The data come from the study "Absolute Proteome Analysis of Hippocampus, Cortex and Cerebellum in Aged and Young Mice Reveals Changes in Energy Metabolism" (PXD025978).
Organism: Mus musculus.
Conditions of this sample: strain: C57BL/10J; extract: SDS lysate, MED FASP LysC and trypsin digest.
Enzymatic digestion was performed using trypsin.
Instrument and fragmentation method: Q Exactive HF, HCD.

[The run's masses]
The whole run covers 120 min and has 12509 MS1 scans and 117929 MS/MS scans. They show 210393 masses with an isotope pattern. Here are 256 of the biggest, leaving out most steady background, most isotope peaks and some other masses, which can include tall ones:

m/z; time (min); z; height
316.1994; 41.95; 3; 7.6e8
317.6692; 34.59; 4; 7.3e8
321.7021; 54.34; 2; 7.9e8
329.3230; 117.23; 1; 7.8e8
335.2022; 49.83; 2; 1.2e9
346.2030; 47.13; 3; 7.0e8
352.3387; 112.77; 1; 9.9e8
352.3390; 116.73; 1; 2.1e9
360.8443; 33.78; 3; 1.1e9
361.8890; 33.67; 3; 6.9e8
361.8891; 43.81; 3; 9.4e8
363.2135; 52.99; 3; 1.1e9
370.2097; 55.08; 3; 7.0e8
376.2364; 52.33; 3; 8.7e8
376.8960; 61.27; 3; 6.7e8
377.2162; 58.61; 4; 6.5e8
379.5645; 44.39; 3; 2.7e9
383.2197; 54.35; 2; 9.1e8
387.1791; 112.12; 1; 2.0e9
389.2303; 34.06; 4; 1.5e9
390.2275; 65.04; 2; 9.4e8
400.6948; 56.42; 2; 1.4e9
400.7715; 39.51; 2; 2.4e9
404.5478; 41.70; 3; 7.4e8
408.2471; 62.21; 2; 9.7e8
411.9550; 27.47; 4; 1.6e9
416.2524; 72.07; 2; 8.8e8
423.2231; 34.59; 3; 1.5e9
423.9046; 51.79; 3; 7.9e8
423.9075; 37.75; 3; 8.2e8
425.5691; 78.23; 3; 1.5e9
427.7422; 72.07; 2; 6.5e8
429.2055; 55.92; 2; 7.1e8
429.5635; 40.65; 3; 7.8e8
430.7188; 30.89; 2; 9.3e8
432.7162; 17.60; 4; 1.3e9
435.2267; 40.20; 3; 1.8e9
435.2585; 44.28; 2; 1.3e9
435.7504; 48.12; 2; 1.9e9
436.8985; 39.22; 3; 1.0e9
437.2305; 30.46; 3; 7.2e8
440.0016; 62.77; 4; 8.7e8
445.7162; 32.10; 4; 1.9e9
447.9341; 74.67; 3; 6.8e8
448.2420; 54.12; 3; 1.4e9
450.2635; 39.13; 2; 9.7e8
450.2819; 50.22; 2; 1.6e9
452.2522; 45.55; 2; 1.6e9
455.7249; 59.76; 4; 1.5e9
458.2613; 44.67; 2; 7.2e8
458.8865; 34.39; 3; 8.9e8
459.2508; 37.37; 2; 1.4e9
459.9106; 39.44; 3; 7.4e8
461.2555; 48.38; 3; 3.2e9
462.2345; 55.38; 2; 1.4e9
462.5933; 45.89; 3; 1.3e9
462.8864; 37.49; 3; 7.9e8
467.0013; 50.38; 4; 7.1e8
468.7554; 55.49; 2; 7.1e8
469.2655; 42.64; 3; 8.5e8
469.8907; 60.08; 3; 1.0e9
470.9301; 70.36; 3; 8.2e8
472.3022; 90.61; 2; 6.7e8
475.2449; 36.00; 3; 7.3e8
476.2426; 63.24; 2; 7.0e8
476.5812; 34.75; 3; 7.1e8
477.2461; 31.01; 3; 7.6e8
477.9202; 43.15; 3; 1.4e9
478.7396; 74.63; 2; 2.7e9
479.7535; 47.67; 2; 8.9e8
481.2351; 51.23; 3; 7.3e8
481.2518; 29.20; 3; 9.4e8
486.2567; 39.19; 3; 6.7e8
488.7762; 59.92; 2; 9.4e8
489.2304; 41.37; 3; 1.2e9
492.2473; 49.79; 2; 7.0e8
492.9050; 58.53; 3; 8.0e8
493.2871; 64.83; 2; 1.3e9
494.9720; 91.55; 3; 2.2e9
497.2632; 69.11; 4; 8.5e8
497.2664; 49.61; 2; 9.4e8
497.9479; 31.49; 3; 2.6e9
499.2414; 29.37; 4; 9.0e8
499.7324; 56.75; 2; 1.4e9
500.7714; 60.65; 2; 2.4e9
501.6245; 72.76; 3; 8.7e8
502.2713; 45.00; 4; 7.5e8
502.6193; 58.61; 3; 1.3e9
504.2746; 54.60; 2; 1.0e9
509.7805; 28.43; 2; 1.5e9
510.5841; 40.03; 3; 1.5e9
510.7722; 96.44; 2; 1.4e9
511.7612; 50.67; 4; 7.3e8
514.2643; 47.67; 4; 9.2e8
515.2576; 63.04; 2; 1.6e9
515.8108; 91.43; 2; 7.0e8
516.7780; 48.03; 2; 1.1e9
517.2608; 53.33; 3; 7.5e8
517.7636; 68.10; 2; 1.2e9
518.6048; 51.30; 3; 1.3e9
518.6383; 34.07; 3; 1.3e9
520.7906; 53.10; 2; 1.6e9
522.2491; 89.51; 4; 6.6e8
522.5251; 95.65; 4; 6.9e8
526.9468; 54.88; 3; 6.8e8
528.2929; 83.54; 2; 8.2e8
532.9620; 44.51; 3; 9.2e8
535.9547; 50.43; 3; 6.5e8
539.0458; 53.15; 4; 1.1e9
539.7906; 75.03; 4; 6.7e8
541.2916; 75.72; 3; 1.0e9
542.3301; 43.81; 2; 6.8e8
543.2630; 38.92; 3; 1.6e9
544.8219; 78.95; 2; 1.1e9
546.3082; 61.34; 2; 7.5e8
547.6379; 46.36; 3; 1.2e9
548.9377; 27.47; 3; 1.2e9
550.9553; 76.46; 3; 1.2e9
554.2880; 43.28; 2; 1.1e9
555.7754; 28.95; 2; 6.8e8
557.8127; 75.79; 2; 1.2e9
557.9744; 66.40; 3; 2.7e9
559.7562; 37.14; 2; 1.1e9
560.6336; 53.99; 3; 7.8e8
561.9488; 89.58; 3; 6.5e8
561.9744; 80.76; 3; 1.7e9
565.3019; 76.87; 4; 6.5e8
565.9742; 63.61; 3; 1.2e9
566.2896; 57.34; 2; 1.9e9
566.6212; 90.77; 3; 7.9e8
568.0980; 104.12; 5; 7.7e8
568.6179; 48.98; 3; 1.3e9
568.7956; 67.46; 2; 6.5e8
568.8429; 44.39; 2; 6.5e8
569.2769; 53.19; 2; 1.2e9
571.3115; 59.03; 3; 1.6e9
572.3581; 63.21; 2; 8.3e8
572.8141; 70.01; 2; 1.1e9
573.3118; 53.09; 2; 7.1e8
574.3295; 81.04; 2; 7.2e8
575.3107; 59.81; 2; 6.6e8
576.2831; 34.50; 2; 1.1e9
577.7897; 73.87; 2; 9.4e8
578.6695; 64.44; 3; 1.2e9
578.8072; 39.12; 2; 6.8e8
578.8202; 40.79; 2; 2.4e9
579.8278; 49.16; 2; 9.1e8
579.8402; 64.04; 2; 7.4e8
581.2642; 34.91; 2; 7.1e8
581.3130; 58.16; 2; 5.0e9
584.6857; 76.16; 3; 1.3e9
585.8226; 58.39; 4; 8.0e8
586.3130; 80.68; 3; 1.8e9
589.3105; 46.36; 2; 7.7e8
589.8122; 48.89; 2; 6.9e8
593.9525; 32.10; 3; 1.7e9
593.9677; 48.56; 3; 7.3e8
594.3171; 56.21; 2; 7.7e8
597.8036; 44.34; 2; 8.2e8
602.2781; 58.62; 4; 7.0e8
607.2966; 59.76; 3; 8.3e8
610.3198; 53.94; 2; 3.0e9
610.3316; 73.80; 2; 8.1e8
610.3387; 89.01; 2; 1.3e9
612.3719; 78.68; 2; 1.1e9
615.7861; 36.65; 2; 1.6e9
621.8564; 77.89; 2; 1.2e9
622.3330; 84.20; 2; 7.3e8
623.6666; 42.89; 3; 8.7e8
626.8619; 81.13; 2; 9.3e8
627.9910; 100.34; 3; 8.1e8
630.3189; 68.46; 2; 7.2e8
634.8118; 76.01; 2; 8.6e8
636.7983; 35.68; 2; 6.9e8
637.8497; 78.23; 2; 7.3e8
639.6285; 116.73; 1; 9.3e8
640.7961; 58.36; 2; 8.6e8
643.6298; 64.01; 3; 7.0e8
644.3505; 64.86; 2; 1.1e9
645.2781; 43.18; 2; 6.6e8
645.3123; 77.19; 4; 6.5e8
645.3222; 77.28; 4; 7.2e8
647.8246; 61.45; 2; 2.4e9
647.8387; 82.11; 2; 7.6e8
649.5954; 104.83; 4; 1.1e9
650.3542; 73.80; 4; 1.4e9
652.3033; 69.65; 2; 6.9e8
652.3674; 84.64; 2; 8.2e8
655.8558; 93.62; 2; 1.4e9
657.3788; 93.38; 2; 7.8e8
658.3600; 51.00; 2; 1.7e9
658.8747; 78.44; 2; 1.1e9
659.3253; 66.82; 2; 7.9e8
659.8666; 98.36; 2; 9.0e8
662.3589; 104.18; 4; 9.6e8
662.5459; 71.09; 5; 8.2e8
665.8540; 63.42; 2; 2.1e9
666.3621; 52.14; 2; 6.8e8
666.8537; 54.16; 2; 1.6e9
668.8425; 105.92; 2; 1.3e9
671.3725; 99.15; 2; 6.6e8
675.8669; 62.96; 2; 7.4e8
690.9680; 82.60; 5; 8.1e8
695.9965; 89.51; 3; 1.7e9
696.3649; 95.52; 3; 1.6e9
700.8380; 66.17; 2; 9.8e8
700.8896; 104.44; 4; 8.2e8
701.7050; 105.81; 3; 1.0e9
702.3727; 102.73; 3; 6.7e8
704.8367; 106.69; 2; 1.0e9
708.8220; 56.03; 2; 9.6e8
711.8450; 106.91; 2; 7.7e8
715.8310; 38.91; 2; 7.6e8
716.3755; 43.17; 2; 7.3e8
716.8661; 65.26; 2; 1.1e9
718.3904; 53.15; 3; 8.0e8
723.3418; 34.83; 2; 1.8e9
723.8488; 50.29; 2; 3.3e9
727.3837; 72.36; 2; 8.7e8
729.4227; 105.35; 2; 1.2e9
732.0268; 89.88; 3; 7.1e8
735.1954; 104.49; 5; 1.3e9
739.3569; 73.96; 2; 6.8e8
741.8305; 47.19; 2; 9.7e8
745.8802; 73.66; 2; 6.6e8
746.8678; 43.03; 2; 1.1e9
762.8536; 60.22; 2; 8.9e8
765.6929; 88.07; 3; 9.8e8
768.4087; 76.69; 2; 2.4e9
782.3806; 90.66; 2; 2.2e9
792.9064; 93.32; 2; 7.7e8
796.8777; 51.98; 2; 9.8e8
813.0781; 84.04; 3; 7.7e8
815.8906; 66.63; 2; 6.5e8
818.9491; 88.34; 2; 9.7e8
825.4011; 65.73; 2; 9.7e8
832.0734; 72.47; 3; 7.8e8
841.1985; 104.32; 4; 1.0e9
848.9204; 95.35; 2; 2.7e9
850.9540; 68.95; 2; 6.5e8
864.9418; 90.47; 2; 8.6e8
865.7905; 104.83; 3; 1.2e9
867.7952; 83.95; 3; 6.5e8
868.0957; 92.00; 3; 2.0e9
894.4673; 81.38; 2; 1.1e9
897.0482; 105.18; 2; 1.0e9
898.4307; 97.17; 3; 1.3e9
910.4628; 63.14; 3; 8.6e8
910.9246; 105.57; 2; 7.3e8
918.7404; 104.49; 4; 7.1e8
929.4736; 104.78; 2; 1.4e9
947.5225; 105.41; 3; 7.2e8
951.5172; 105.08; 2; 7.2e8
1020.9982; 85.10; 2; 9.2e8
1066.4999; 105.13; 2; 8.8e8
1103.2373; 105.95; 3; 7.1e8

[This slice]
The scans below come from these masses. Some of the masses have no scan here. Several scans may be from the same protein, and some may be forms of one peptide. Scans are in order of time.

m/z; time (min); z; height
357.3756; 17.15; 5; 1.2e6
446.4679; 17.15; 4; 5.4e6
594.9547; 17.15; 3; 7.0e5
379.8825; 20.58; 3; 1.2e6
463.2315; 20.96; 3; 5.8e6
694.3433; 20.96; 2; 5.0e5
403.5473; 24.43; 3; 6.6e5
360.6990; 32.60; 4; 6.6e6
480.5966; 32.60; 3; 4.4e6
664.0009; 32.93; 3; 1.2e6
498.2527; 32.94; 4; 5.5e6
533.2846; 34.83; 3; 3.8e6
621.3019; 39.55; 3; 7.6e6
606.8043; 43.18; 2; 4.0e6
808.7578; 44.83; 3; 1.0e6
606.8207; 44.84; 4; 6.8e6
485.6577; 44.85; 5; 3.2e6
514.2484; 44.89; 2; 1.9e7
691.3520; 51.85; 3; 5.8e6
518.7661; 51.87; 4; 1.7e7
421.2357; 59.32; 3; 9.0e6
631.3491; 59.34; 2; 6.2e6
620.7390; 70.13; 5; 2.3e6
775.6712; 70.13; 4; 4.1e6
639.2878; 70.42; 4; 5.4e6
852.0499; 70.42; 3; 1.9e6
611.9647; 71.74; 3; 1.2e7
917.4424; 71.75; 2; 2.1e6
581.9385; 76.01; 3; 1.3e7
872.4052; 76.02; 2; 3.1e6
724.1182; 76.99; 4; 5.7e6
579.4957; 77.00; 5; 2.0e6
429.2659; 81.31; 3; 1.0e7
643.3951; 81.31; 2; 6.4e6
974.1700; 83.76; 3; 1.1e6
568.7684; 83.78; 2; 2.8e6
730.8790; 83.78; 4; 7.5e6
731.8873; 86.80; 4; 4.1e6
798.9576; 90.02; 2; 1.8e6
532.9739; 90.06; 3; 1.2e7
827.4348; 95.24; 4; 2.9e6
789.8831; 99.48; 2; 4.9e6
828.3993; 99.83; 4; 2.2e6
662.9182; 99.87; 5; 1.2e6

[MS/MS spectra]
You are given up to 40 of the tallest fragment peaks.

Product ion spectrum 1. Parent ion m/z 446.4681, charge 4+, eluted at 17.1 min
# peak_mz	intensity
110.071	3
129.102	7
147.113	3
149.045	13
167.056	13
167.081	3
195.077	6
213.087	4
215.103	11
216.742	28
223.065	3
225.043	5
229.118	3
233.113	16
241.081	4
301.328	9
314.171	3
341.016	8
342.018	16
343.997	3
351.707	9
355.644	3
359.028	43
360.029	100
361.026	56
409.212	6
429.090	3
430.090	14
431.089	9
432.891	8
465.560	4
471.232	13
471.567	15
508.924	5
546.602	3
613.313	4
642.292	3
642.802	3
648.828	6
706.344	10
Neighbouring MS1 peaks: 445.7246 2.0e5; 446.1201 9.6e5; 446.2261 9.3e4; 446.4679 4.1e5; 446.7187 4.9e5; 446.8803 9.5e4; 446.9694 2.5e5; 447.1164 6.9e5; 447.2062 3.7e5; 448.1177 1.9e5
Assigned peaks:
y1	147.11
y5++	351.71
y6++	409.21
y9++	613.31
y10++	648.83
y10+++	432.89
y11++	706.34
y11+++	471.23
y12+++	508.92
y1-H2O	129.10
b2-H2O	241.08
immonium H	110.07
y11+++ M+1	471.57
First choice: EEIDAHRDDYHRVK (very strong)

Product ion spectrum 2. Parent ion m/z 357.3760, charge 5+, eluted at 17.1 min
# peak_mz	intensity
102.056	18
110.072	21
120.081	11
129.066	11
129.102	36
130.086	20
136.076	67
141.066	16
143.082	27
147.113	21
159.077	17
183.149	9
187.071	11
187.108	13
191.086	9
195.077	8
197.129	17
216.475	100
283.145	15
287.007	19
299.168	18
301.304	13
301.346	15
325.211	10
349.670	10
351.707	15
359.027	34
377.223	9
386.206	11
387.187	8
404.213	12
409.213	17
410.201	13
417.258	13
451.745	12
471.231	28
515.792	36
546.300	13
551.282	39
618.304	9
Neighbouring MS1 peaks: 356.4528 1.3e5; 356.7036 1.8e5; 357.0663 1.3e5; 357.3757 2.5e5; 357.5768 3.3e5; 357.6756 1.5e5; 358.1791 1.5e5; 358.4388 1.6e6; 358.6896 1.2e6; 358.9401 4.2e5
The same neutral mass as scan 1, in a different charge state and at about the same time. Recurring here: that scan's y1, y5++, y6++ and y11+++.
Assigned peaks:
y1	147.11
y5++	351.71
y6++	409.21
y11+++	471.23
y11^5	283.15
y1-H2O	129.10
y1-NH3	130.09
a1	102.06
immonium H	110.07
immonium Y	136.08
First choice: EEIDAHRDDYHRVK (strong)

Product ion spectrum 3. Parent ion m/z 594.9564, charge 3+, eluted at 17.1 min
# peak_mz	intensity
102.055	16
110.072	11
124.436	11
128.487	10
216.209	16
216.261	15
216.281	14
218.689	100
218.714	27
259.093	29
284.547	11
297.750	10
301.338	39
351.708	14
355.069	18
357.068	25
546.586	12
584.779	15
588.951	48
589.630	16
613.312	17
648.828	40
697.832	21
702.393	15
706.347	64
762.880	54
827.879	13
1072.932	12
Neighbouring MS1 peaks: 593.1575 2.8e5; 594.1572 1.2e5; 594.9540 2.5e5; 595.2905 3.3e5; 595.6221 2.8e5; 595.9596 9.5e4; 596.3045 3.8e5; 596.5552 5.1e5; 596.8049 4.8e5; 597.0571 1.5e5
The same neutral mass as scan 1, at another charge and at about the same time. Recurring here: that scan's y5++, y9++, y10++ and y11++.
Assigned peaks:
y5	702.39
y5++	351.71
y9++	613.31
y10++	648.83
y11++	706.35
y12++	762.88
b2	259.09
y11-NH3++	697.83
a1	102.06
parent-H2O+++	588.95
immonium H	110.07
First choice: EEIDAHRDDYHRVK (strong)

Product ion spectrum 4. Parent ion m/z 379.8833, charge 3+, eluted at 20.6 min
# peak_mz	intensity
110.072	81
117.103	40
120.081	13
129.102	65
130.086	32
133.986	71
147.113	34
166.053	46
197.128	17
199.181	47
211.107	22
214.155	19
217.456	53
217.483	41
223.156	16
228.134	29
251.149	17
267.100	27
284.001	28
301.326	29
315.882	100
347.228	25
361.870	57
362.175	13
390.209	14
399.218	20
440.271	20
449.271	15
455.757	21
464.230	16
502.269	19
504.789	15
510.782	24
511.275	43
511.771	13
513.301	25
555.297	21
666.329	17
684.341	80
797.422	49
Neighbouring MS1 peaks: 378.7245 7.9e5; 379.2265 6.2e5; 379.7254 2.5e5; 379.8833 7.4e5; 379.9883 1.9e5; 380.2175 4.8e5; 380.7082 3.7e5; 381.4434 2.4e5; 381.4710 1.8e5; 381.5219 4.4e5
Assigned peaks:
y1	147.11
y3	440.27
y4	555.30
y5	684.34
y6	797.42
y6++	399.22
y7++	455.76
b2	228.13
y1-H2O	129.10
y1-NH3	130.09
y5-H2O	666.33
y6-H2O++	390.21
y8-H2O++	510.78
y8-NH3++	511.28
b2-NH3	211.11
immonium H	110.07
First choice: VQLIEDRHK (very strong)

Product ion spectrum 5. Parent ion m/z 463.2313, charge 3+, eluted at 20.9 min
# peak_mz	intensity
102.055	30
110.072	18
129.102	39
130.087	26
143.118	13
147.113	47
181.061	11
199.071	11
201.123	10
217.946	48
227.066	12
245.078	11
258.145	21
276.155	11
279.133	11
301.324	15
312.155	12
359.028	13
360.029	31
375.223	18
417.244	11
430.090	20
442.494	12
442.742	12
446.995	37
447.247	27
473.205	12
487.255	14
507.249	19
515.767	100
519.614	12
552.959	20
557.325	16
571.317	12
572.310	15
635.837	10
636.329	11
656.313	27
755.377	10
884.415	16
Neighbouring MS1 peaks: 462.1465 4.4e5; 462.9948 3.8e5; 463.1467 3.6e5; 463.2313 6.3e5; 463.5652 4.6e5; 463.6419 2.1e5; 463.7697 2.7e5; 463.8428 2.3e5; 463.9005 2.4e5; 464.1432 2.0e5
Assigned peaks:
y1	147.11
y2	276.16
y3	375.22
y8++	487.26
y9++	515.77
y10++	572.31
b2	245.08
y1-H2O	129.10
y1-NH3	130.09
y2-H2O	258.15
y9-NH3++	507.25
b2-H2O	227.07
a1	102.06
First choice: EDIGQRQADVEK (very strong)

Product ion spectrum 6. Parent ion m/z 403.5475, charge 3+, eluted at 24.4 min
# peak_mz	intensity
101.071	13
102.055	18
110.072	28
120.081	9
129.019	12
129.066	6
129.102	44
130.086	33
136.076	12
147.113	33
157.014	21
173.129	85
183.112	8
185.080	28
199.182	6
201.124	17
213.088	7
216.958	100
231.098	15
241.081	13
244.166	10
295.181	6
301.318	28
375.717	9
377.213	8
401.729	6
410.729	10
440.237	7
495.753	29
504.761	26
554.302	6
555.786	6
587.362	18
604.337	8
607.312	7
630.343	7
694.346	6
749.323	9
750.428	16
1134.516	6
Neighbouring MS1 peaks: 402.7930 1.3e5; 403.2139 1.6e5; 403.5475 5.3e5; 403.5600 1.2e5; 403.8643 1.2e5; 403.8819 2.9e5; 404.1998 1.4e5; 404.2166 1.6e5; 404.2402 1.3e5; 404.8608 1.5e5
Assigned peaks:
y1	147.11
y5	587.36
y6	750.43
y6++	375.72
y7++	440.24
y8++	504.76
y9++	554.30
b2	201.12
y1-H2O	129.10
y1-NH3	130.09
y8-H2O++	495.75
b2-H2O	183.11
a2	173.13
immonium E	102.06
immonium Y	136.08
First choice: TVEEYGRNIK (very strong)

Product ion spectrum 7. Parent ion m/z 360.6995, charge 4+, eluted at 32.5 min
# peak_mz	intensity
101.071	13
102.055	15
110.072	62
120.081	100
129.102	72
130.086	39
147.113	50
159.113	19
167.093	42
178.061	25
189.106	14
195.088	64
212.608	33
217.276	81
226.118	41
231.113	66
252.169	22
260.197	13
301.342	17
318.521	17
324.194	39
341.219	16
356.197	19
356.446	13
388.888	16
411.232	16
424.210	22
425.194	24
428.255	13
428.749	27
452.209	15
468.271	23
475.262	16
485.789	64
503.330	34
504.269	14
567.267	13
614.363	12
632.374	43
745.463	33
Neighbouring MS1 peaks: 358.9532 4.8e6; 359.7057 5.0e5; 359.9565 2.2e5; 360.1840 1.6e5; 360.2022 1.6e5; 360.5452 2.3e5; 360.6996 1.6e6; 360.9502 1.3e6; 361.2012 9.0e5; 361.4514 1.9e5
Assigned peaks:
y1	147.11
y4	503.33
y4++	252.17
y5	632.37
y6	745.46
y8++	485.79
y8+++	324.19
y10+++	388.89
b5	567.27
y1-H2O	129.10
y1-NH3	130.09
y5-H2O	614.36
y7-H2O++	428.26
y7-NH3++	428.75
b4-H2O	452.21
a1	101.07
parent-H2O++++	356.20
parent-NH3++++	356.45
int. GH-CO	167.09
int. GH	195.09
int. PQ	226.12
immonium E	102.06
immonium H	110.07
immonium F	120.08
First choice: QFGHPQIETRVK (very strong)

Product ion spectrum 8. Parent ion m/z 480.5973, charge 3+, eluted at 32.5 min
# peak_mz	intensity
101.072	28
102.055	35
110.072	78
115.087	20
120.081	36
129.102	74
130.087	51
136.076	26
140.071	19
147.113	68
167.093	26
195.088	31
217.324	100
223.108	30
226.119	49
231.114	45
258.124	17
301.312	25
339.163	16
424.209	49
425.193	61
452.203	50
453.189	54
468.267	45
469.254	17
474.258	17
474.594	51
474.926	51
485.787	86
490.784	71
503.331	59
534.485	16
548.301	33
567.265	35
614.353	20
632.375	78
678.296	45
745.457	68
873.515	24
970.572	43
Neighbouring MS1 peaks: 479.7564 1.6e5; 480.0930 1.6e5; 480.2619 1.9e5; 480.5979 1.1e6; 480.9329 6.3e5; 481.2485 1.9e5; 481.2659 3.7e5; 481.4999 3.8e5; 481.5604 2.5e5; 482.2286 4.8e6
Same neutral mass as scan 7, at another charge and at about the same time. Recurring here: that scan's b5, y1, y4, y5, y6 and y8++.
Assigned peaks:
y1	147.11
y4	503.33
y5	632.38
y6	745.46
y7	873.52
y8	970.57
y8++	485.79
b5	567.27
y1-H2O	129.10
y1-NH3	130.09
b2-H2O	258.12
b4-H2O	452.20
b4-NH3	453.19
b6-NH3	678.30
b6-H2O++	339.16
a1	101.07
parent-H2O+++	474.59
parent-NH3+++	474.93
int. GH-CO	167.09
int. GH	195.09
int. PQ	226.12
immonium E	102.06
immonium H	110.07
immonium F	120.08
First choice: QFGHPQIETRVK (very strong)

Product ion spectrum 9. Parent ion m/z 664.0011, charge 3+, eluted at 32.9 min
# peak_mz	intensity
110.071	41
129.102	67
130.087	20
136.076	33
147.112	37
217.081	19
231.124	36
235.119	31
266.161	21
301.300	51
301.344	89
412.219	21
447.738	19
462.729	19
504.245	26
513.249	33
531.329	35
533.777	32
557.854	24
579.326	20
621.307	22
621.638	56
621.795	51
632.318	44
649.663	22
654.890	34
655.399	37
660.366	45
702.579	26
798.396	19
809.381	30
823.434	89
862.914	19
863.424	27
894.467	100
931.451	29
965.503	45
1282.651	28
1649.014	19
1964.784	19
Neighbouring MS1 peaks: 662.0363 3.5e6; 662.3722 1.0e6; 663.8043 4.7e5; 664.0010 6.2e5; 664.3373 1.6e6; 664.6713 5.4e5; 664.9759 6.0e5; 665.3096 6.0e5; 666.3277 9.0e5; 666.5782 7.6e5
Assigned peaks:
y1	147.11
y4	531.33
y5	660.37
y6	823.43
y6++	412.22
y7	894.47
y7++	447.74
y8	965.50
y9++	533.78
y14++	798.40
y15++	862.91
y16++	931.45
b2	266.16
b5	579.33
b8++	462.73
b9++	513.25
y1-H2O	129.10
y1-NH3	130.09
b9-H2O++	504.25
int. TD	217.08
immonium H	110.07
immonium Y	136.08
First choice: KHEAIETDTAAYEERVK (very strong)

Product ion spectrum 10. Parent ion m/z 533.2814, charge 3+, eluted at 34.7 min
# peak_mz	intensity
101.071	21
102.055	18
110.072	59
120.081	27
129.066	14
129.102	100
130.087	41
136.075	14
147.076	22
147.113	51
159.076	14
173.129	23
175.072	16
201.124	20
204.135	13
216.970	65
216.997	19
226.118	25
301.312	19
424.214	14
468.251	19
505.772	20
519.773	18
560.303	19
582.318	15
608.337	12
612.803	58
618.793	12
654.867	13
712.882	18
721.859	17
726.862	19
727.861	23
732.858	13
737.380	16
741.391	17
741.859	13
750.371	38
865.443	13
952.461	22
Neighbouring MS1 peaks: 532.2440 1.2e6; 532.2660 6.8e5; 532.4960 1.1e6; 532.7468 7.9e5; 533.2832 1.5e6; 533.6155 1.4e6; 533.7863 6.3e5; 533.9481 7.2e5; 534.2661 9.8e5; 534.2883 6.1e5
Assigned peaks:
y1	147.11
y5	560.30
y11++	654.87
b2	175.07
b9++	519.77
b11++	612.80
y1-H2O	129.10
y1-NH3	130.09
a2	147.08
immonium Q	101.07
immonium H	110.07
First choice: SSDLRLQTHADLNK (strong)

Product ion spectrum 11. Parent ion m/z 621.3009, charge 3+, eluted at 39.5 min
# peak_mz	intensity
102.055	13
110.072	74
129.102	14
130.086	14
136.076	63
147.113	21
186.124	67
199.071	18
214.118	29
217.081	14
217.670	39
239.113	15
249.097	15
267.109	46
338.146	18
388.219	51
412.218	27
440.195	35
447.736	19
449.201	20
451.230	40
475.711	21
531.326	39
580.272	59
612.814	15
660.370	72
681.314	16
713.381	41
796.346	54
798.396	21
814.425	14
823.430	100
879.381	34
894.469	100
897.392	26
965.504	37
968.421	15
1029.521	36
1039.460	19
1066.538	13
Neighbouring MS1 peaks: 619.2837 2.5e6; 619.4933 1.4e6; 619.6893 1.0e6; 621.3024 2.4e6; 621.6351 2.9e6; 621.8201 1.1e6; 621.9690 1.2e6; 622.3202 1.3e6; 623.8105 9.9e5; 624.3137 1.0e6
Relative to scan 9, the neutral mass is about 128.10 Da lighter. Recurring here: that scan's y4, y5, y6, y6++, y7, y7++, y8 and y14++. Moved by the same mass, divided by the ion's charge: that scan's b5 to 451.23 (b4 here), b9++ to 449.20 (b8++ here).
Assigned peaks:
y1	147.11
y4	531.33
y5	660.37
y6	823.43
y6++	412.22
y7	894.47
y7++	447.74
y8	965.50
y9	1066.54
y14++	798.40
b2	267.11
b3	338.15
b4	451.23
b5	580.27
b6	681.31
b7	796.35
b8	897.39
b8++	449.20
b9	968.42
b10	1039.46
y1-H2O	129.10
y1-NH3	130.09
b2-H2O	249.10
b8-H2O	879.38
b8-H2O++	440.20
b9-H2O++	475.71
a2	239.11
int. TD-H2O	199.07
int. TD	217.08
immonium E	102.06
immonium H	110.07
immonium Y	136.08
First choice: HEAIETDTAAYEERVK (very strong)
Likely also present: NVTNTPIDPSGK (2+), giving b2 214.12, y4 388.22, y7 713.38, y8 814.43, y10 1029.52

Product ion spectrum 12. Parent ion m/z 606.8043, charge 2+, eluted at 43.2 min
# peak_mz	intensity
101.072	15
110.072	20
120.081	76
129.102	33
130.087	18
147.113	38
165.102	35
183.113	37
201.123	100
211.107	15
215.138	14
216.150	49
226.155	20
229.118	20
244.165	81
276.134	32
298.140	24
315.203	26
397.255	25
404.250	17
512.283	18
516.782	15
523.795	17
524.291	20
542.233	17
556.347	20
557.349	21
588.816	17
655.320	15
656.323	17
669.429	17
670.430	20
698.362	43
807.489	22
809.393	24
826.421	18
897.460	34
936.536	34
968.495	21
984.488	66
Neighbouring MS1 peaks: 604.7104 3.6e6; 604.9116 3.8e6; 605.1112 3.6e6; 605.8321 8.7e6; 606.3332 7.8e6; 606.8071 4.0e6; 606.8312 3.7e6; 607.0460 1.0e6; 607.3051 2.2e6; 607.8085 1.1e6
Assigned peaks:
y1	147.11
y3	397.26
y4	512.28
y5	698.36
y6	826.42
y7	897.46
y8	984.49
b2	229.12
y1-H2O	129.10
y1-NH3	130.09
y6-NH3	809.39
b2-H2O	211.11
b3-H2O	298.14
a2	201.12
immonium Q	101.07
immonium H	110.07
First choice: EVSAQWDHLK (very strong)

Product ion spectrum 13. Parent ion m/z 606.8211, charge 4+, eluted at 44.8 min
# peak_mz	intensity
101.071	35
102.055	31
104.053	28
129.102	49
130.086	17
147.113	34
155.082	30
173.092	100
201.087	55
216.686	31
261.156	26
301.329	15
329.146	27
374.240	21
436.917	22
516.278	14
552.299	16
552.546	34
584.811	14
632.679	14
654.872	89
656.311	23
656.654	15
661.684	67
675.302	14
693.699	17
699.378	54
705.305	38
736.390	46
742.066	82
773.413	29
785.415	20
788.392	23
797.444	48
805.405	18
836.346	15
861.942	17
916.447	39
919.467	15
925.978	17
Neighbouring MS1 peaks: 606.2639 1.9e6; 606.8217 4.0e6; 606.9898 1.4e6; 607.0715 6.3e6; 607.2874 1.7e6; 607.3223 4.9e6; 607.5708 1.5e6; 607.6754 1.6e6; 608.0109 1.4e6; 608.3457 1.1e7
Assigned peaks:
y1	147.11
y2	261.16
y3	374.24
y11++	654.87
y11+++	436.92
y17+++	632.68
y18+++	661.68
y19+++	699.38
y20+++	742.07
b2	201.09
b3	329.15
y1-H2O	129.10
y1-NH3	130.09
a2	173.09
immonium Q	101.07
immonium E	102.06
First choice: AEQLSAARSSDLRLQTHADLNK (strong)

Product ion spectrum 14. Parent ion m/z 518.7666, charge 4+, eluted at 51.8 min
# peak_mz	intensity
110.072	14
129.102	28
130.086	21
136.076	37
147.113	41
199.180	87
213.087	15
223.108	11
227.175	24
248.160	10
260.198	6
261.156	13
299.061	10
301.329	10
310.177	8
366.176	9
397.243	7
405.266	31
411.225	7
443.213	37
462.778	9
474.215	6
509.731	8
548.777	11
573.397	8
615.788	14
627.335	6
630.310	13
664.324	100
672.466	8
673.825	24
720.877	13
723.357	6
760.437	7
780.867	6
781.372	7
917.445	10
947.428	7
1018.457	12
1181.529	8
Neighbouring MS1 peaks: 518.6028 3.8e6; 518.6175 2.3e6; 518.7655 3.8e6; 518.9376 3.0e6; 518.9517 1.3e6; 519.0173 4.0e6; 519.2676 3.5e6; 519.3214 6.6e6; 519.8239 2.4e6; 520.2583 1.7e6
Assigned peaks:
y1	147.11
y2	261.16
y9++	548.78
y10++	630.31
y11++	673.83
y12++	723.36
y13++	780.87
b2	227.18
b6	627.34
b14++	781.37
y1-H2O	129.10
y1-NH3	130.09
b4-H2O	397.24
a2	199.18
int. PD	213.09
immonium H	110.07
immonium Y	136.08
First choice: LLTSPDVSYDEARNLHNK (very strong)

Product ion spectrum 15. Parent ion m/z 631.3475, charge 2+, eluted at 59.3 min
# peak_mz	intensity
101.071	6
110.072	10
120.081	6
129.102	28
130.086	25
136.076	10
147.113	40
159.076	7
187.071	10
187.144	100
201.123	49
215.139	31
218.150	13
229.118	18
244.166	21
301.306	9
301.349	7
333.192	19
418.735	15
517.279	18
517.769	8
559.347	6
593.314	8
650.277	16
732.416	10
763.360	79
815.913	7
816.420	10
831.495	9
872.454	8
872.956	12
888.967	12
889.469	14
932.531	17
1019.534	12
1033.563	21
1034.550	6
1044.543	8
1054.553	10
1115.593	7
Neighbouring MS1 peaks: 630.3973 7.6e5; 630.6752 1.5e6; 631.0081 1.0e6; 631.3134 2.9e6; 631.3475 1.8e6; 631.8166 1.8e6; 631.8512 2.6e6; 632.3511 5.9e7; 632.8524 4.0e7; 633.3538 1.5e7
Assigned peaks:
y1	147.11
y2	218.15
y6	732.42
y8	932.53
b2	229.12
b9	1044.54
b10	1115.59
y1-H2O	129.10
y1-NH3	130.09
a2	201.12
First choice: DLTTVNRMLAK (very strong)

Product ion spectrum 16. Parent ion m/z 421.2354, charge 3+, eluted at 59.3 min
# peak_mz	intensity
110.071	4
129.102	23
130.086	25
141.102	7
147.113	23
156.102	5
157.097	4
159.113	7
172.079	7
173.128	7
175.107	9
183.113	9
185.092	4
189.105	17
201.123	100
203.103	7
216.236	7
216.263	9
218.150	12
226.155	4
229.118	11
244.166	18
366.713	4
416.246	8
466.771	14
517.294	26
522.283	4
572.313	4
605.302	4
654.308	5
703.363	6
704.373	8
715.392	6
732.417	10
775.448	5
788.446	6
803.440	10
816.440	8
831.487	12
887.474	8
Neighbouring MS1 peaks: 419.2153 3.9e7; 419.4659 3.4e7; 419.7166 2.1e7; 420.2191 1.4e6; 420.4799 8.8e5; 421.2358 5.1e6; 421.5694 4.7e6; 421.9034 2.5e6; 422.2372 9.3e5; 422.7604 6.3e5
The same neutral mass as scan 15, at another charge and at about the same time. The peaks in common include scan 15's b2, y1, y2 and y6.
Assigned peaks:
y1	147.11
y2	218.15
y6	732.42
y6++	366.71
y7	831.49
y7++	416.25
y8++	466.77
y9++	517.29
b2	229.12
y1-H2O	129.10
y1-NH3	130.09
y6-NH3	715.39
a2	201.12
int. TT-CO	175.11
int. TT-H2O	185.09
int. TT	203.10
First choice: DLTTVNRMLAK (very strong)

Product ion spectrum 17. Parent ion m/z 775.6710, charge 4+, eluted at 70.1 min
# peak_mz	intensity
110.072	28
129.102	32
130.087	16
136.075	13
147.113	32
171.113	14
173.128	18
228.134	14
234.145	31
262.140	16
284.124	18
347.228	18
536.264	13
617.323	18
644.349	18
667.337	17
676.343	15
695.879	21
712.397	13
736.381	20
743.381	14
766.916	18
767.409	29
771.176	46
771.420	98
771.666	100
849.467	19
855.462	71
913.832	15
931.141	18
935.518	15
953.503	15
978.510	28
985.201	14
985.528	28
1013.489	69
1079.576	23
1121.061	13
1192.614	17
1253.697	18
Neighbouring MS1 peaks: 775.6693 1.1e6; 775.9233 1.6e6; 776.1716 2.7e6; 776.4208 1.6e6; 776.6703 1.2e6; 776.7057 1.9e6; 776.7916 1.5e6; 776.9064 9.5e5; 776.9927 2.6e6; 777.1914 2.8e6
Assigned peaks:
y1	147.11
y2	262.14
y15++	855.46
y27+++	953.50
b13	1253.70
b14++	695.88
b26+++	913.83
b28+++	985.20
y1-H2O	129.10
y1-NH3	130.09
y20-NH3++	1079.58
parent-H2O++++	771.18
parent-NH3++++	771.42
int. PEG	284.12
immonium H	110.07
parent-NH3++++ M+1	771.67
b28+++ M+1	985.53
First choice: QLAGRAQSLLSAGHPEGEQIIRLQGQVDK (weak)

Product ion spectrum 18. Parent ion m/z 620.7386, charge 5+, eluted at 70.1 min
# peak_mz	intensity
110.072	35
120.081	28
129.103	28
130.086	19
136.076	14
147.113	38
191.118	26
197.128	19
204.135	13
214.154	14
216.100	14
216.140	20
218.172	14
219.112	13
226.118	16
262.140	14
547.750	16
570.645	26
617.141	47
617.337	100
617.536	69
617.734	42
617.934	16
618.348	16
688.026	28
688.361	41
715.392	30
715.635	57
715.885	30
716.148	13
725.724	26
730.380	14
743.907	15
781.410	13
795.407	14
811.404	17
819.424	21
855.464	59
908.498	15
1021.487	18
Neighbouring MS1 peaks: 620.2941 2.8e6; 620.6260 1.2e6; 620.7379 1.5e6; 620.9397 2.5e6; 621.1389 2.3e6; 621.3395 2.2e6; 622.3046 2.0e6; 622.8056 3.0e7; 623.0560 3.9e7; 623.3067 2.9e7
Assigned peaks:
y1	147.11
y2	262.14
y15++	855.46
y15+++	570.65
y19+++	688.03
y20+++	725.72
y1-H2O	129.10
y1-NH3	130.09
b8-NH3	795.41
b9-NH3	908.50
b13-H2O++	618.35
a2	214.15
parent-H2O^5	617.14
parent-NH3^5	617.34
int. QS	216.10
immonium H	110.07
parent-NH3^5 M+1	617.54
parent-NH3^5 M+2	617.73
parent-NH3^5 M+3	617.93
y19+++ M+1	688.36
First choice: QLAGRAQSLLSAGHPEGEQIIRLQGQVDK (weak)

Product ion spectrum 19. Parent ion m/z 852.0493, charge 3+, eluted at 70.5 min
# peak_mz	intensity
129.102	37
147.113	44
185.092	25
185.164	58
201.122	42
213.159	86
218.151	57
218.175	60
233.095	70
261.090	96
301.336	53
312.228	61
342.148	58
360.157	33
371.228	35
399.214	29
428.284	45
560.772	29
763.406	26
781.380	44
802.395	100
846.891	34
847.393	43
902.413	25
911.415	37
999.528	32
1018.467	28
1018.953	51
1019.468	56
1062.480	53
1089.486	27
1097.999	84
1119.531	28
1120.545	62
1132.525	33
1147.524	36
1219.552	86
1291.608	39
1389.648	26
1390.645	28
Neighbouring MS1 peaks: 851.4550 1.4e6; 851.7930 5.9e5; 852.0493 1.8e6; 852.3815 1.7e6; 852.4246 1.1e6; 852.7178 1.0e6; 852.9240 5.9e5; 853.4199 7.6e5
Assigned peaks:
y1	147.11
y6	763.41
y8	999.53
y13++	781.38
y14++	846.89
y15++	911.42
y17++	1018.95
y18++	1062.48
y19++	1098.00
y20++	1147.52
b2	261.09
b3	360.16
y1-H2O	129.10
y15-H2O++	902.41
y19-NH3++	1089.49
b3-H2O	342.15
a2	233.10
y14++ M+1	847.39
First choice: EMVASSQEMGQDFDHVTMLRDK (strong)

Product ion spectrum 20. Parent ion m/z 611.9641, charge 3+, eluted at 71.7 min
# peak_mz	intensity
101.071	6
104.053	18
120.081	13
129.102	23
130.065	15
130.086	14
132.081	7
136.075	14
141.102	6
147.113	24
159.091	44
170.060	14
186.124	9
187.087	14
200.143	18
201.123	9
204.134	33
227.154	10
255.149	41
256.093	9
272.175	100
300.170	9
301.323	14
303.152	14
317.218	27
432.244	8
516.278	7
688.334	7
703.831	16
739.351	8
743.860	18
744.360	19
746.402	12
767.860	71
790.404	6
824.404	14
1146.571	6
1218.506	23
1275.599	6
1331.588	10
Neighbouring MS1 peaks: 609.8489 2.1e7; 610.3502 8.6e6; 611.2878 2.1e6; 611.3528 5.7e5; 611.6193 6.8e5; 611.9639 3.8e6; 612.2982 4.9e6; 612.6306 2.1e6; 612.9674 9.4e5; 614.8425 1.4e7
Assigned peaks:
y1	147.11
y2	204.13
y3	317.22
y4	432.24
y7	790.40
y9++	516.28
y10	1146.57
y12++	703.83
y13++	739.35
y14++	767.86
y15++	824.40
b2	300.17
y1-H2O	129.10
y1-NH3	130.09
y2-H2O	186.12
a2	272.18
immonium Q	101.07
immonium M	104.05
immonium W	159.09
First choice: WIGAMEDQLRSDDLGK (very strong)

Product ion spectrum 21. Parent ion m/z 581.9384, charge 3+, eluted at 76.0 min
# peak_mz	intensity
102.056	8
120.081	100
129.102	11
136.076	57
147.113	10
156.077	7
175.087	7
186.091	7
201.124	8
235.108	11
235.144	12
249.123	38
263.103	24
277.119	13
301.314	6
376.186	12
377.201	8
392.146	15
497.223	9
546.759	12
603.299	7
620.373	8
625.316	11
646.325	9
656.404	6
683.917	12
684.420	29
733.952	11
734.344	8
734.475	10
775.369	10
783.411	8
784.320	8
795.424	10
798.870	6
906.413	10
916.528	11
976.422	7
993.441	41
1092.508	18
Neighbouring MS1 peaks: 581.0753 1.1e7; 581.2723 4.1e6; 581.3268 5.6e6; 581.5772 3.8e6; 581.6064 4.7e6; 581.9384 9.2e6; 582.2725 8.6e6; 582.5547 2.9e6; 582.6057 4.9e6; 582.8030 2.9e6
Assigned peaks:
y1	147.11
y5	646.33
y6	775.37
y7	906.41
y8	993.44
y8++	497.22
y9	1092.51
y9++	546.76
y10++	603.30
y12++	734.34
y13++	798.87
b2	277.12
b3	392.15
y1-H2O	129.10
y8-NH3	976.42
a2	249.12
int. DF-CO	235.11
int. DF	263.10
int. DFL	376.19
immonium E	102.06
immonium F	120.08
First choice: FEDFLVSMENNRDK (very strong)

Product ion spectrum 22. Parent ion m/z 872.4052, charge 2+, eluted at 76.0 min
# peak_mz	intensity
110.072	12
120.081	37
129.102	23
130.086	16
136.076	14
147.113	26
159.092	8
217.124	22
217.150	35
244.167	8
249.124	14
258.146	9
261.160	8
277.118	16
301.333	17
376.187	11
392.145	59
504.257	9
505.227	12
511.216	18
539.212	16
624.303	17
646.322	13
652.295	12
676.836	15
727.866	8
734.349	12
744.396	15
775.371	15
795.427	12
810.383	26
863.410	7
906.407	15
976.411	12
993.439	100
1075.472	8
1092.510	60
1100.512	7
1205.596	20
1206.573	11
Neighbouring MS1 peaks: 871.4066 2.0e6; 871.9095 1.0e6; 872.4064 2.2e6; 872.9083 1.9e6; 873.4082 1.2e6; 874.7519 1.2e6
Same neutral mass as scan 21, in a different charge state and at about the same time. The peaks in common include scan 21's b3, y1, y5, y6, y7, y8, y9 and y12++.
Assigned peaks:
y1	147.11
y5	646.32
y6	775.37
y7	906.41
y8	993.44
y9	1092.51
y10	1205.60
y11++	676.84
y12++	734.35
b2	277.12
b3	392.15
b4	539.21
b5	652.30
y1-H2O	129.10
y1-NH3	130.09
y8-NH3	976.41
y9-NH3	1075.47
a2	249.12
a4	511.22
a5	624.30
parent-H2O++	863.41
int. FL	261.16
int. DFL	376.19
int. EDFL	505.23
immonium F	120.08
First choice: FEDFLVSMENNRDK (very strong)

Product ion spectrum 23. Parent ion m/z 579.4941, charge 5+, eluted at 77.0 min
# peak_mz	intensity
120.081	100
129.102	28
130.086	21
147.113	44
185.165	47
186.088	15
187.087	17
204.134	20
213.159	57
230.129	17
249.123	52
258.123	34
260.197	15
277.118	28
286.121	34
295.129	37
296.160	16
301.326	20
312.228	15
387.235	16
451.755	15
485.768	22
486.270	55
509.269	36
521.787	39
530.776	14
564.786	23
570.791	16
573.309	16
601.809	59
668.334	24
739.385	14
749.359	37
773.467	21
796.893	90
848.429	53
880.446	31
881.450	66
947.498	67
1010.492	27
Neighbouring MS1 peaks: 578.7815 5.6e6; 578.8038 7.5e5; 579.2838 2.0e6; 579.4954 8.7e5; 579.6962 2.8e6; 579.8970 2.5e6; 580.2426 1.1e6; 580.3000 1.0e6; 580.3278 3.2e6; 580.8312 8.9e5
Assigned peaks:
y1	147.11
y2	204.13
y8	773.47
y8++	387.24
y9++	451.76
y10++	509.27
y12++	601.81
b2	258.12
b13++	739.39
b14++	796.89
y1-H2O	129.10
y1-NH3	130.09
y11-NH3++	564.79
a2	230.13
First choice: AWLQDAHRLLSGEDVGQDEGATRALGK (strong)
Likely also present: VLVVDQLSMR (2+), giving b2 213.16, b3 312.23, y6 749.36, y7 848.43, y8 947.50

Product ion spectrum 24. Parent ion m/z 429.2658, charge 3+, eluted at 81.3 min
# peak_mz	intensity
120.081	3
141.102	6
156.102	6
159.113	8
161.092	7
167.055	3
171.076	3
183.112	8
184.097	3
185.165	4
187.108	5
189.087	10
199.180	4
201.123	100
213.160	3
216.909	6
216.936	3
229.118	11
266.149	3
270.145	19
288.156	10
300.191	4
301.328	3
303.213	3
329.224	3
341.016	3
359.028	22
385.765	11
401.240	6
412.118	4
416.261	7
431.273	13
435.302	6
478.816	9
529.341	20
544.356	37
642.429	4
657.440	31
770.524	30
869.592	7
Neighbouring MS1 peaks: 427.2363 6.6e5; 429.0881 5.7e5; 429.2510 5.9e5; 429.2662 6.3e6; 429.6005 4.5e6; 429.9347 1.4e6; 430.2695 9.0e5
Assigned peaks:
y2	303.21
y3	431.27
y4	544.36
y5	657.44
y5++	329.22
y6	770.52
y6++	385.77
y7	869.59
y7++	435.30
y8++	478.82
y9++	529.34
b2	229.12
a2	201.12
int. SV-CO	159.11
int. TS-CO	161.09
int. TS-H2O	171.08
int. VL-CO	185.17
int. SV	187.11
int. TS	189.09
int. VL	213.16
int. TSV-H2O	270.15
int. TSV	288.16
int. SVL	300.19
int. LTSV	401.24
First choice: DLTSVLILQRK (very strong)

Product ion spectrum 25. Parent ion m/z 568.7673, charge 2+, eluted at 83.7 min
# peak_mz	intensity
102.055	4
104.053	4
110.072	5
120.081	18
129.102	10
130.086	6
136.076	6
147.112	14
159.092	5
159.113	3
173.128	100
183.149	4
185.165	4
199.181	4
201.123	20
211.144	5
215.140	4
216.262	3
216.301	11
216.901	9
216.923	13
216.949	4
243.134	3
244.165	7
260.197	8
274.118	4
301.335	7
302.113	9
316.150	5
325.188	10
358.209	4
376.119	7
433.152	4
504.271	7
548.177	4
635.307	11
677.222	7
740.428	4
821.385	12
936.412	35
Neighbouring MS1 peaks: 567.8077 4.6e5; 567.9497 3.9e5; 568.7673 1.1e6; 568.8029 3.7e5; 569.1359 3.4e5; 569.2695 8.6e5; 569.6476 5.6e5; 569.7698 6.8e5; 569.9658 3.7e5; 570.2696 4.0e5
Assigned peaks:
y1	147.11
y2	260.20
y4	504.27
y5	635.31
y6	821.39
y7	936.41
b2	201.12
b3	316.15
y1-H2O	129.10
y1-NH3	130.09
a2	173.13
int. EI-CO	215.14
int. EI	243.13
int. DW-CO	274.12
int. DW	302.11
int. MDE	376.12
int. DWM	433.15
int. DWMD	548.18
immonium E	102.06
immonium M	104.05
immonium W	159.09
First choice: SIDWMDEIK (very strong)

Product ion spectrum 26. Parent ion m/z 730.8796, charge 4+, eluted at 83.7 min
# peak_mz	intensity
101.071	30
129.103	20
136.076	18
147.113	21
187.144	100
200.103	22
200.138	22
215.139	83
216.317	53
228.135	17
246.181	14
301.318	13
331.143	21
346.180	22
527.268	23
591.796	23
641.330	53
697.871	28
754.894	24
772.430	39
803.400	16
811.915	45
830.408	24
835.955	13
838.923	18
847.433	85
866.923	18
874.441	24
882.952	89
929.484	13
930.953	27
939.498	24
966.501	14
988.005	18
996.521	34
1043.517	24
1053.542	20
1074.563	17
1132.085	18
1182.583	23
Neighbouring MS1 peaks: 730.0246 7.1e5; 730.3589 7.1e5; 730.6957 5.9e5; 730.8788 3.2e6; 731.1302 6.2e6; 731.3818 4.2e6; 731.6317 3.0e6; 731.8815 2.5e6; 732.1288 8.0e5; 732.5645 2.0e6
Assigned peaks:
y1	147.11
y2	246.18
y7	772.43
y10	1053.54
y11	1182.58
y11++	591.80
y12++	641.33
y13++	697.87
y14++	754.89
y15++	811.92
y16++	847.43
y17++	882.95
y18++	939.50
y19++	996.52
y21++	1074.56
b2	215.14
b3	346.18
b8	830.41
b9	929.48
b10	1043.52
y1-H2O	129.10
y15-NH3++	803.40
y16-NH3++	838.92
y17-NH3++	874.44
y19-NH3++	988.01
a2	187.14
int. AQ	200.10
int. NL-CO	200.14
int. NL	228.14
int. MAQ	331.14
immonium Q	101.07
First choice: TLMAQIDGVNLAANNLVESGHPRSGEVK (very strong)

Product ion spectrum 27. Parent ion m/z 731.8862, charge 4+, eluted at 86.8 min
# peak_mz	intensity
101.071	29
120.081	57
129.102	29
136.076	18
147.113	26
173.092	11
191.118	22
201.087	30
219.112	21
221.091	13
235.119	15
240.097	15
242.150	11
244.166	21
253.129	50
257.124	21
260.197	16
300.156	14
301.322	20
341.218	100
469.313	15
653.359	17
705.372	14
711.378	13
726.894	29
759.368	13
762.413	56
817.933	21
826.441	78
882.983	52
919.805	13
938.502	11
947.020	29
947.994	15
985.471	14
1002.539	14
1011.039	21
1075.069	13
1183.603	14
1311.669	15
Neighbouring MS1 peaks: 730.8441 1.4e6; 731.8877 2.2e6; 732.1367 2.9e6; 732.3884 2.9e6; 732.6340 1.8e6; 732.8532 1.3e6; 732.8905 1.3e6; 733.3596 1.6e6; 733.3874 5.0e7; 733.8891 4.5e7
Assigned peaks:
y1	147.11
y2	244.17
y3	341.22
y4	469.31
y11++	653.36
y12++	726.89
y13++	762.41
y14++	826.44
y15++	882.98
y16++	947.02
y17++	1011.04
y18++	1075.07
b2	219.11
y1-H2O	129.10
y14-NH3++	817.93
y16-NH3++	938.50
y17-NH3++	1002.54
b8-NH3	759.37
a2	191.12
int. QL	242.15
int. QQ	257.12
immonium Q	101.07
immonium F	120.08
immonium Y	136.08
First choice: FANSLSGVQQQLQAFSTYRTVEKPPK (very strong)

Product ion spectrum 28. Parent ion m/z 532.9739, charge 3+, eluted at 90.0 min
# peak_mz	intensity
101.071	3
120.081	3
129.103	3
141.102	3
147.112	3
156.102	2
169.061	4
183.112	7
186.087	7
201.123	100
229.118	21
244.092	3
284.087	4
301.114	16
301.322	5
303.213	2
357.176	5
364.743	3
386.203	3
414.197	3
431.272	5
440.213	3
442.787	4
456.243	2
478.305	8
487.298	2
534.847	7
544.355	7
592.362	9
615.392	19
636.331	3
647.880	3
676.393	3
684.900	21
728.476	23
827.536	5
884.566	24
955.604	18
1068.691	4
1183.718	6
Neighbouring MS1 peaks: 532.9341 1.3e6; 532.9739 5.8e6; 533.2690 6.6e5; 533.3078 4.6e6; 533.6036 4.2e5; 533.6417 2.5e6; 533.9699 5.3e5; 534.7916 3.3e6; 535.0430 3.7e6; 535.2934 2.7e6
Assigned peaks:
y1	147.11
y2	303.21
y3	431.27
y4	544.36
y5	615.39
y6	728.48
y6++	364.74
y8	884.57
y8++	442.79
y9	955.60
y9++	478.31
y10	1068.69
y10++	534.85
y11	1183.72
y11++	592.36
y13++	684.90
b2	229.12
b4	414.20
y1-H2O	129.10
y12-NH3++	647.88
y13-NH3++	676.39
a2	201.12
a4	386.20
int. GQ	186.09
int. QD	244.09
int. GQD	301.11
int. QDL	357.18
immonium Q	101.07
First choice: DLGQDLAGVIAIQRK (very strong)

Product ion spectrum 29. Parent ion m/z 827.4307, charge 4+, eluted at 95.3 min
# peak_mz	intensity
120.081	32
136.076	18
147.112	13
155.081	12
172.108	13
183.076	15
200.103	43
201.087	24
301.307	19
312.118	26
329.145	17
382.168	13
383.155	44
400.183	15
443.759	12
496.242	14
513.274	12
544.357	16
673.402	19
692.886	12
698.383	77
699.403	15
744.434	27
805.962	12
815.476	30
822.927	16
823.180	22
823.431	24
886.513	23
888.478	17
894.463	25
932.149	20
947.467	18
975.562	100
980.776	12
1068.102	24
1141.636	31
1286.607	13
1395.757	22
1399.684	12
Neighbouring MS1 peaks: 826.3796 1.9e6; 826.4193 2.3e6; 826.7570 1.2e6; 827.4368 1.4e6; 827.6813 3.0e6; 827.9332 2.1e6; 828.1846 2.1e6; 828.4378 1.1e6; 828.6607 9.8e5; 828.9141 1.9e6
Assigned peaks:
y1	147.11
y5	544.36
y6	673.40
y7	744.43
y8	815.48
y9	886.51
y9++	443.76
y14	1395.76
y14++	698.38
y25+++	894.46
y26+++	932.15
b2	200.10
b3	329.15
b4	400.18
b5	513.27
b2-NH3	183.08
b3-NH3	312.12
b4-H2O	382.17
b4-NH3	383.16
b5-NH3	496.24
b17-H2O++	947.47
a2	172.11
parent-H2O++++	822.93
parent-NH3++++	823.18
int. AE	201.09
immonium Y	136.08
parent-NH3++++ M+1	823.43
First choice: QAEAILSNQEYTLAHLEPPDSLAAAEAGIRK (strong)

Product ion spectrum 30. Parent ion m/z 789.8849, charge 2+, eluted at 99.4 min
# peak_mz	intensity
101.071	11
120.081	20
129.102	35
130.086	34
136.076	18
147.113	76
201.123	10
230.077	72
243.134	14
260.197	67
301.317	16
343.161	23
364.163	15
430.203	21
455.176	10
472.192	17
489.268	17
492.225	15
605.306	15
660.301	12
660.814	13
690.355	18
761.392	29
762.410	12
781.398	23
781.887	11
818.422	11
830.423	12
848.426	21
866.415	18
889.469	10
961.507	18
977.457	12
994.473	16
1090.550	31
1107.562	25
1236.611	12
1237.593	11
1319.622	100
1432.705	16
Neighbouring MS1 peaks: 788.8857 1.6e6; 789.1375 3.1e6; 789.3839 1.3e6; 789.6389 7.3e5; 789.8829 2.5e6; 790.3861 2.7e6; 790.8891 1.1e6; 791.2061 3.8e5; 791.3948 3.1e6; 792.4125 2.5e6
Assigned peaks:
y1	147.11
y3	364.16
y4	492.23
y5	605.31
y7	866.42
y8	994.47
y9	1107.56
y10	1236.61
b2	230.08
b3	343.16
y1-H2O	129.10
y1-NH3	130.09
y8-NH3	977.46
y9-NH3	1090.55
b4-NH3	455.18
int. LE	243.13
immonium Q	101.07
immonium F	120.08
First choice: DNLELQNFLQNCK (very strong)

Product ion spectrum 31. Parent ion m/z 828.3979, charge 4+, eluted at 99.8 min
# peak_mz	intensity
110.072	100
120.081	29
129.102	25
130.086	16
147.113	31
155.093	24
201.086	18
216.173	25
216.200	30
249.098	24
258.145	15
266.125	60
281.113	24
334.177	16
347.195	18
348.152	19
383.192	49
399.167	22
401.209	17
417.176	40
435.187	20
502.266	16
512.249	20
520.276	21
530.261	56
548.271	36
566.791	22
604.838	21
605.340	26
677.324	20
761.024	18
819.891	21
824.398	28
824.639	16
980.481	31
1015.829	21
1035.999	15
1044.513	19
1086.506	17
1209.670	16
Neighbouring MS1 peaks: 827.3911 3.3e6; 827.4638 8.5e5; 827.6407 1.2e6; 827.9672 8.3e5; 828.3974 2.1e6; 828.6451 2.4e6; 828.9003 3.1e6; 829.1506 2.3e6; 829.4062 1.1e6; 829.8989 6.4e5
Assigned peaks:
y1	147.11
y3	347.20
y10++	566.79
y17++	980.48
y18++	1044.51
y27+++	1015.83
b2	266.13
b10	1086.51
y1-H2O	129.10
y1-NH3	130.09
y2-H2O	258.15
y18-NH3++	1036.00
b2-NH3	249.10
b7-H2O++	399.17
int. AE	201.09
immonium H	110.07
immonium F	120.08
First choice: HQAFMAELASHQGWLENIDAEGRQLMAEK (strong)

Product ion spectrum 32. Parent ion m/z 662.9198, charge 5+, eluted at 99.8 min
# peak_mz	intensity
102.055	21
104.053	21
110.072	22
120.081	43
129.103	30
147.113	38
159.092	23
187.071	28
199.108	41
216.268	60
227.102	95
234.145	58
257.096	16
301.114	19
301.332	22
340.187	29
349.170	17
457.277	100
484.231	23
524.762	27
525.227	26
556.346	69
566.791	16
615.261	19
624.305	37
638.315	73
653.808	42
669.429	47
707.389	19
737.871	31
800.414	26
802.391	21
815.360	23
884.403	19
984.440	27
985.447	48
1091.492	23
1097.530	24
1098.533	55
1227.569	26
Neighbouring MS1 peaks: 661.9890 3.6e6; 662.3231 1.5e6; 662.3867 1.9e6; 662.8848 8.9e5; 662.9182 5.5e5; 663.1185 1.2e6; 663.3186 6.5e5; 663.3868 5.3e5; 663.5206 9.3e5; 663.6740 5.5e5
Assigned peaks:
y1	147.11
y10++	566.79
y11++	624.31
y13++	737.87
y14++	802.39
b4	484.23
b7	815.36
y1-H2O	129.10
immonium E	102.06
immonium M	104.05
immonium H	110.07
immonium F	120.08
immonium W	159.09
First choice: HQAFMAELASHQGWLENIDAEGRQLMAEK (strong)

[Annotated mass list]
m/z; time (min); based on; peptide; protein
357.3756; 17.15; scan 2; EEIDAHRDDYHRVK; Sptb
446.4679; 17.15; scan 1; EEIDAHRDDYHRVK; Sptb
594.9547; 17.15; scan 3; EEIDAHRDDYHRVK; Sptb
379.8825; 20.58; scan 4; VQLIEDRHK; Sptb
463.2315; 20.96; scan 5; EDIGQRQADVEK; Sptb
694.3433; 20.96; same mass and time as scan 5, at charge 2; EDIGQRQADVEK; Sptb
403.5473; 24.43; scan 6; TVEEYGRNIK; Sptb
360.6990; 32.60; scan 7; QFGHPQIETRVK; Sptb
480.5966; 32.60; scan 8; QFGHPQIETRVK; Sptb
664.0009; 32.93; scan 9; KHEAIETDTAAYEERVK; Sptb
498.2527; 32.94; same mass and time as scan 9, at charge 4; KHEAIETDTAAYEERVK; Sptb
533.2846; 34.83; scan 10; SSDLRLQTHADLNK; Sptb
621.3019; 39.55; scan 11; HEAIETDTAAYEERVK; Sptb
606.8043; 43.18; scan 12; EVSAQWDHLK; Sptb
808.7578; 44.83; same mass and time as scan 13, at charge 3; AEQLSAARSSDLRLQTHADLNK; Sptb
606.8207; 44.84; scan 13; AEQLSAARSSDLRLQTHADLNK; Sptb
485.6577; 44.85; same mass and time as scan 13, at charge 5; AEQLSAARSSDLRLQTHADLNK; Sptb
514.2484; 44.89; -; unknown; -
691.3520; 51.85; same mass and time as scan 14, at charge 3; LLTSPDVSYDEARNLHNK; Sptb
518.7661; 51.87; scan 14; LLTSPDVSYDEARNLHNK; Sptb
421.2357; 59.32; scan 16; DLTTVNRMLAK; Sptb
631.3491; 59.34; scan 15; DLTTVNRMLAK; Sptb
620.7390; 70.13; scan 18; QLAGRAQSLLSAGHPEGEQIIRLQGQVDK (uncertain); Sptb, if the peptide is right
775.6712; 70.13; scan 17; QLAGRAQSLLSAGHPEGEQIIRLQGQVDK (uncertain); Sptb, if the peptide is right
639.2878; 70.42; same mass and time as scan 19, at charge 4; EMVASSQEMGQDFDHVTMLRDK; Sptb
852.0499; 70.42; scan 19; EMVASSQEMGQDFDHVTMLRDK; Sptb
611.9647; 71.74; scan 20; WIGAMEDQLRSDDLGK; Sptb
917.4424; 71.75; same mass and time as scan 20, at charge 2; WIGAMEDQLRSDDLGK; Sptb
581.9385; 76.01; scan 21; FEDFLVSMENNRDK; Sptb
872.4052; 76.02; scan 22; FEDFLVSMENNRDK; Sptb
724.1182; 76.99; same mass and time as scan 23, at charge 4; AWLQDAHRLLSGEDVGQDEGATRALGK; Sptb
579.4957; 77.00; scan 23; AWLQDAHRLLSGEDVGQDEGATRALGK; Sptb
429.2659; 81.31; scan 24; DLTSVLILQRK; Sptb
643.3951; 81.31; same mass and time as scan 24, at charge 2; DLTSVLILQRK; Sptb
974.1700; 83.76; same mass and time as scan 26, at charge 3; TLMAQIDGVNLAANNLVESGHPRSGEVK; Sptb
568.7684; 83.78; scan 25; SIDWMDEIK; Sptb
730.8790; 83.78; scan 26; TLMAQIDGVNLAANNLVESGHPRSGEVK; Sptb
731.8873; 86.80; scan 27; FANSLSGVQQQLQAFSTYRTVEKPPK; Sptb
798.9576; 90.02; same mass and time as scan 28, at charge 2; DLGQDLAGVIAIQRK; Sptb
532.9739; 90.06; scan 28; DLGQDLAGVIAIQRK; Sptb
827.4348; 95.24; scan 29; QAEAILSNQEYTLAHLEPPDSLAAAEAGIRK; Sptb
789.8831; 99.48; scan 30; DNLELQNFLQNCK; Sptb
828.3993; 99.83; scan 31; HQAFMAELASHQGWLENIDAEGRQLMAEK; Sptb
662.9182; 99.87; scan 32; HQAFMAELASHQGWLENIDAEGRQLMAEK; Sptb

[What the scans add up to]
- Scans 1, 2, 3, 4, 5, 6, 7, 8, 9, 10, 11, 12, 13, 14, 15, 16, 19, 20, 21, 22, 23, 24, 25, 26, 27, 28, 29, 30, 31 and 32: 24 peptides of Spectrin beta chain, erythrocytic (Sptb, P15508). These scans cover residues 330-355, 455-471, 532-540, 660-670, 700-721, 749-775, 891-918, 974-988, 1022-1033, 1100-1113, 1171-1215, 1241-1249, 1264-1276, 1286-1303, 1307-1335, 1364-1412, 1624-1633 and 1702-1723 of its 2128 residues. Scans 17 and 18 may belong here too.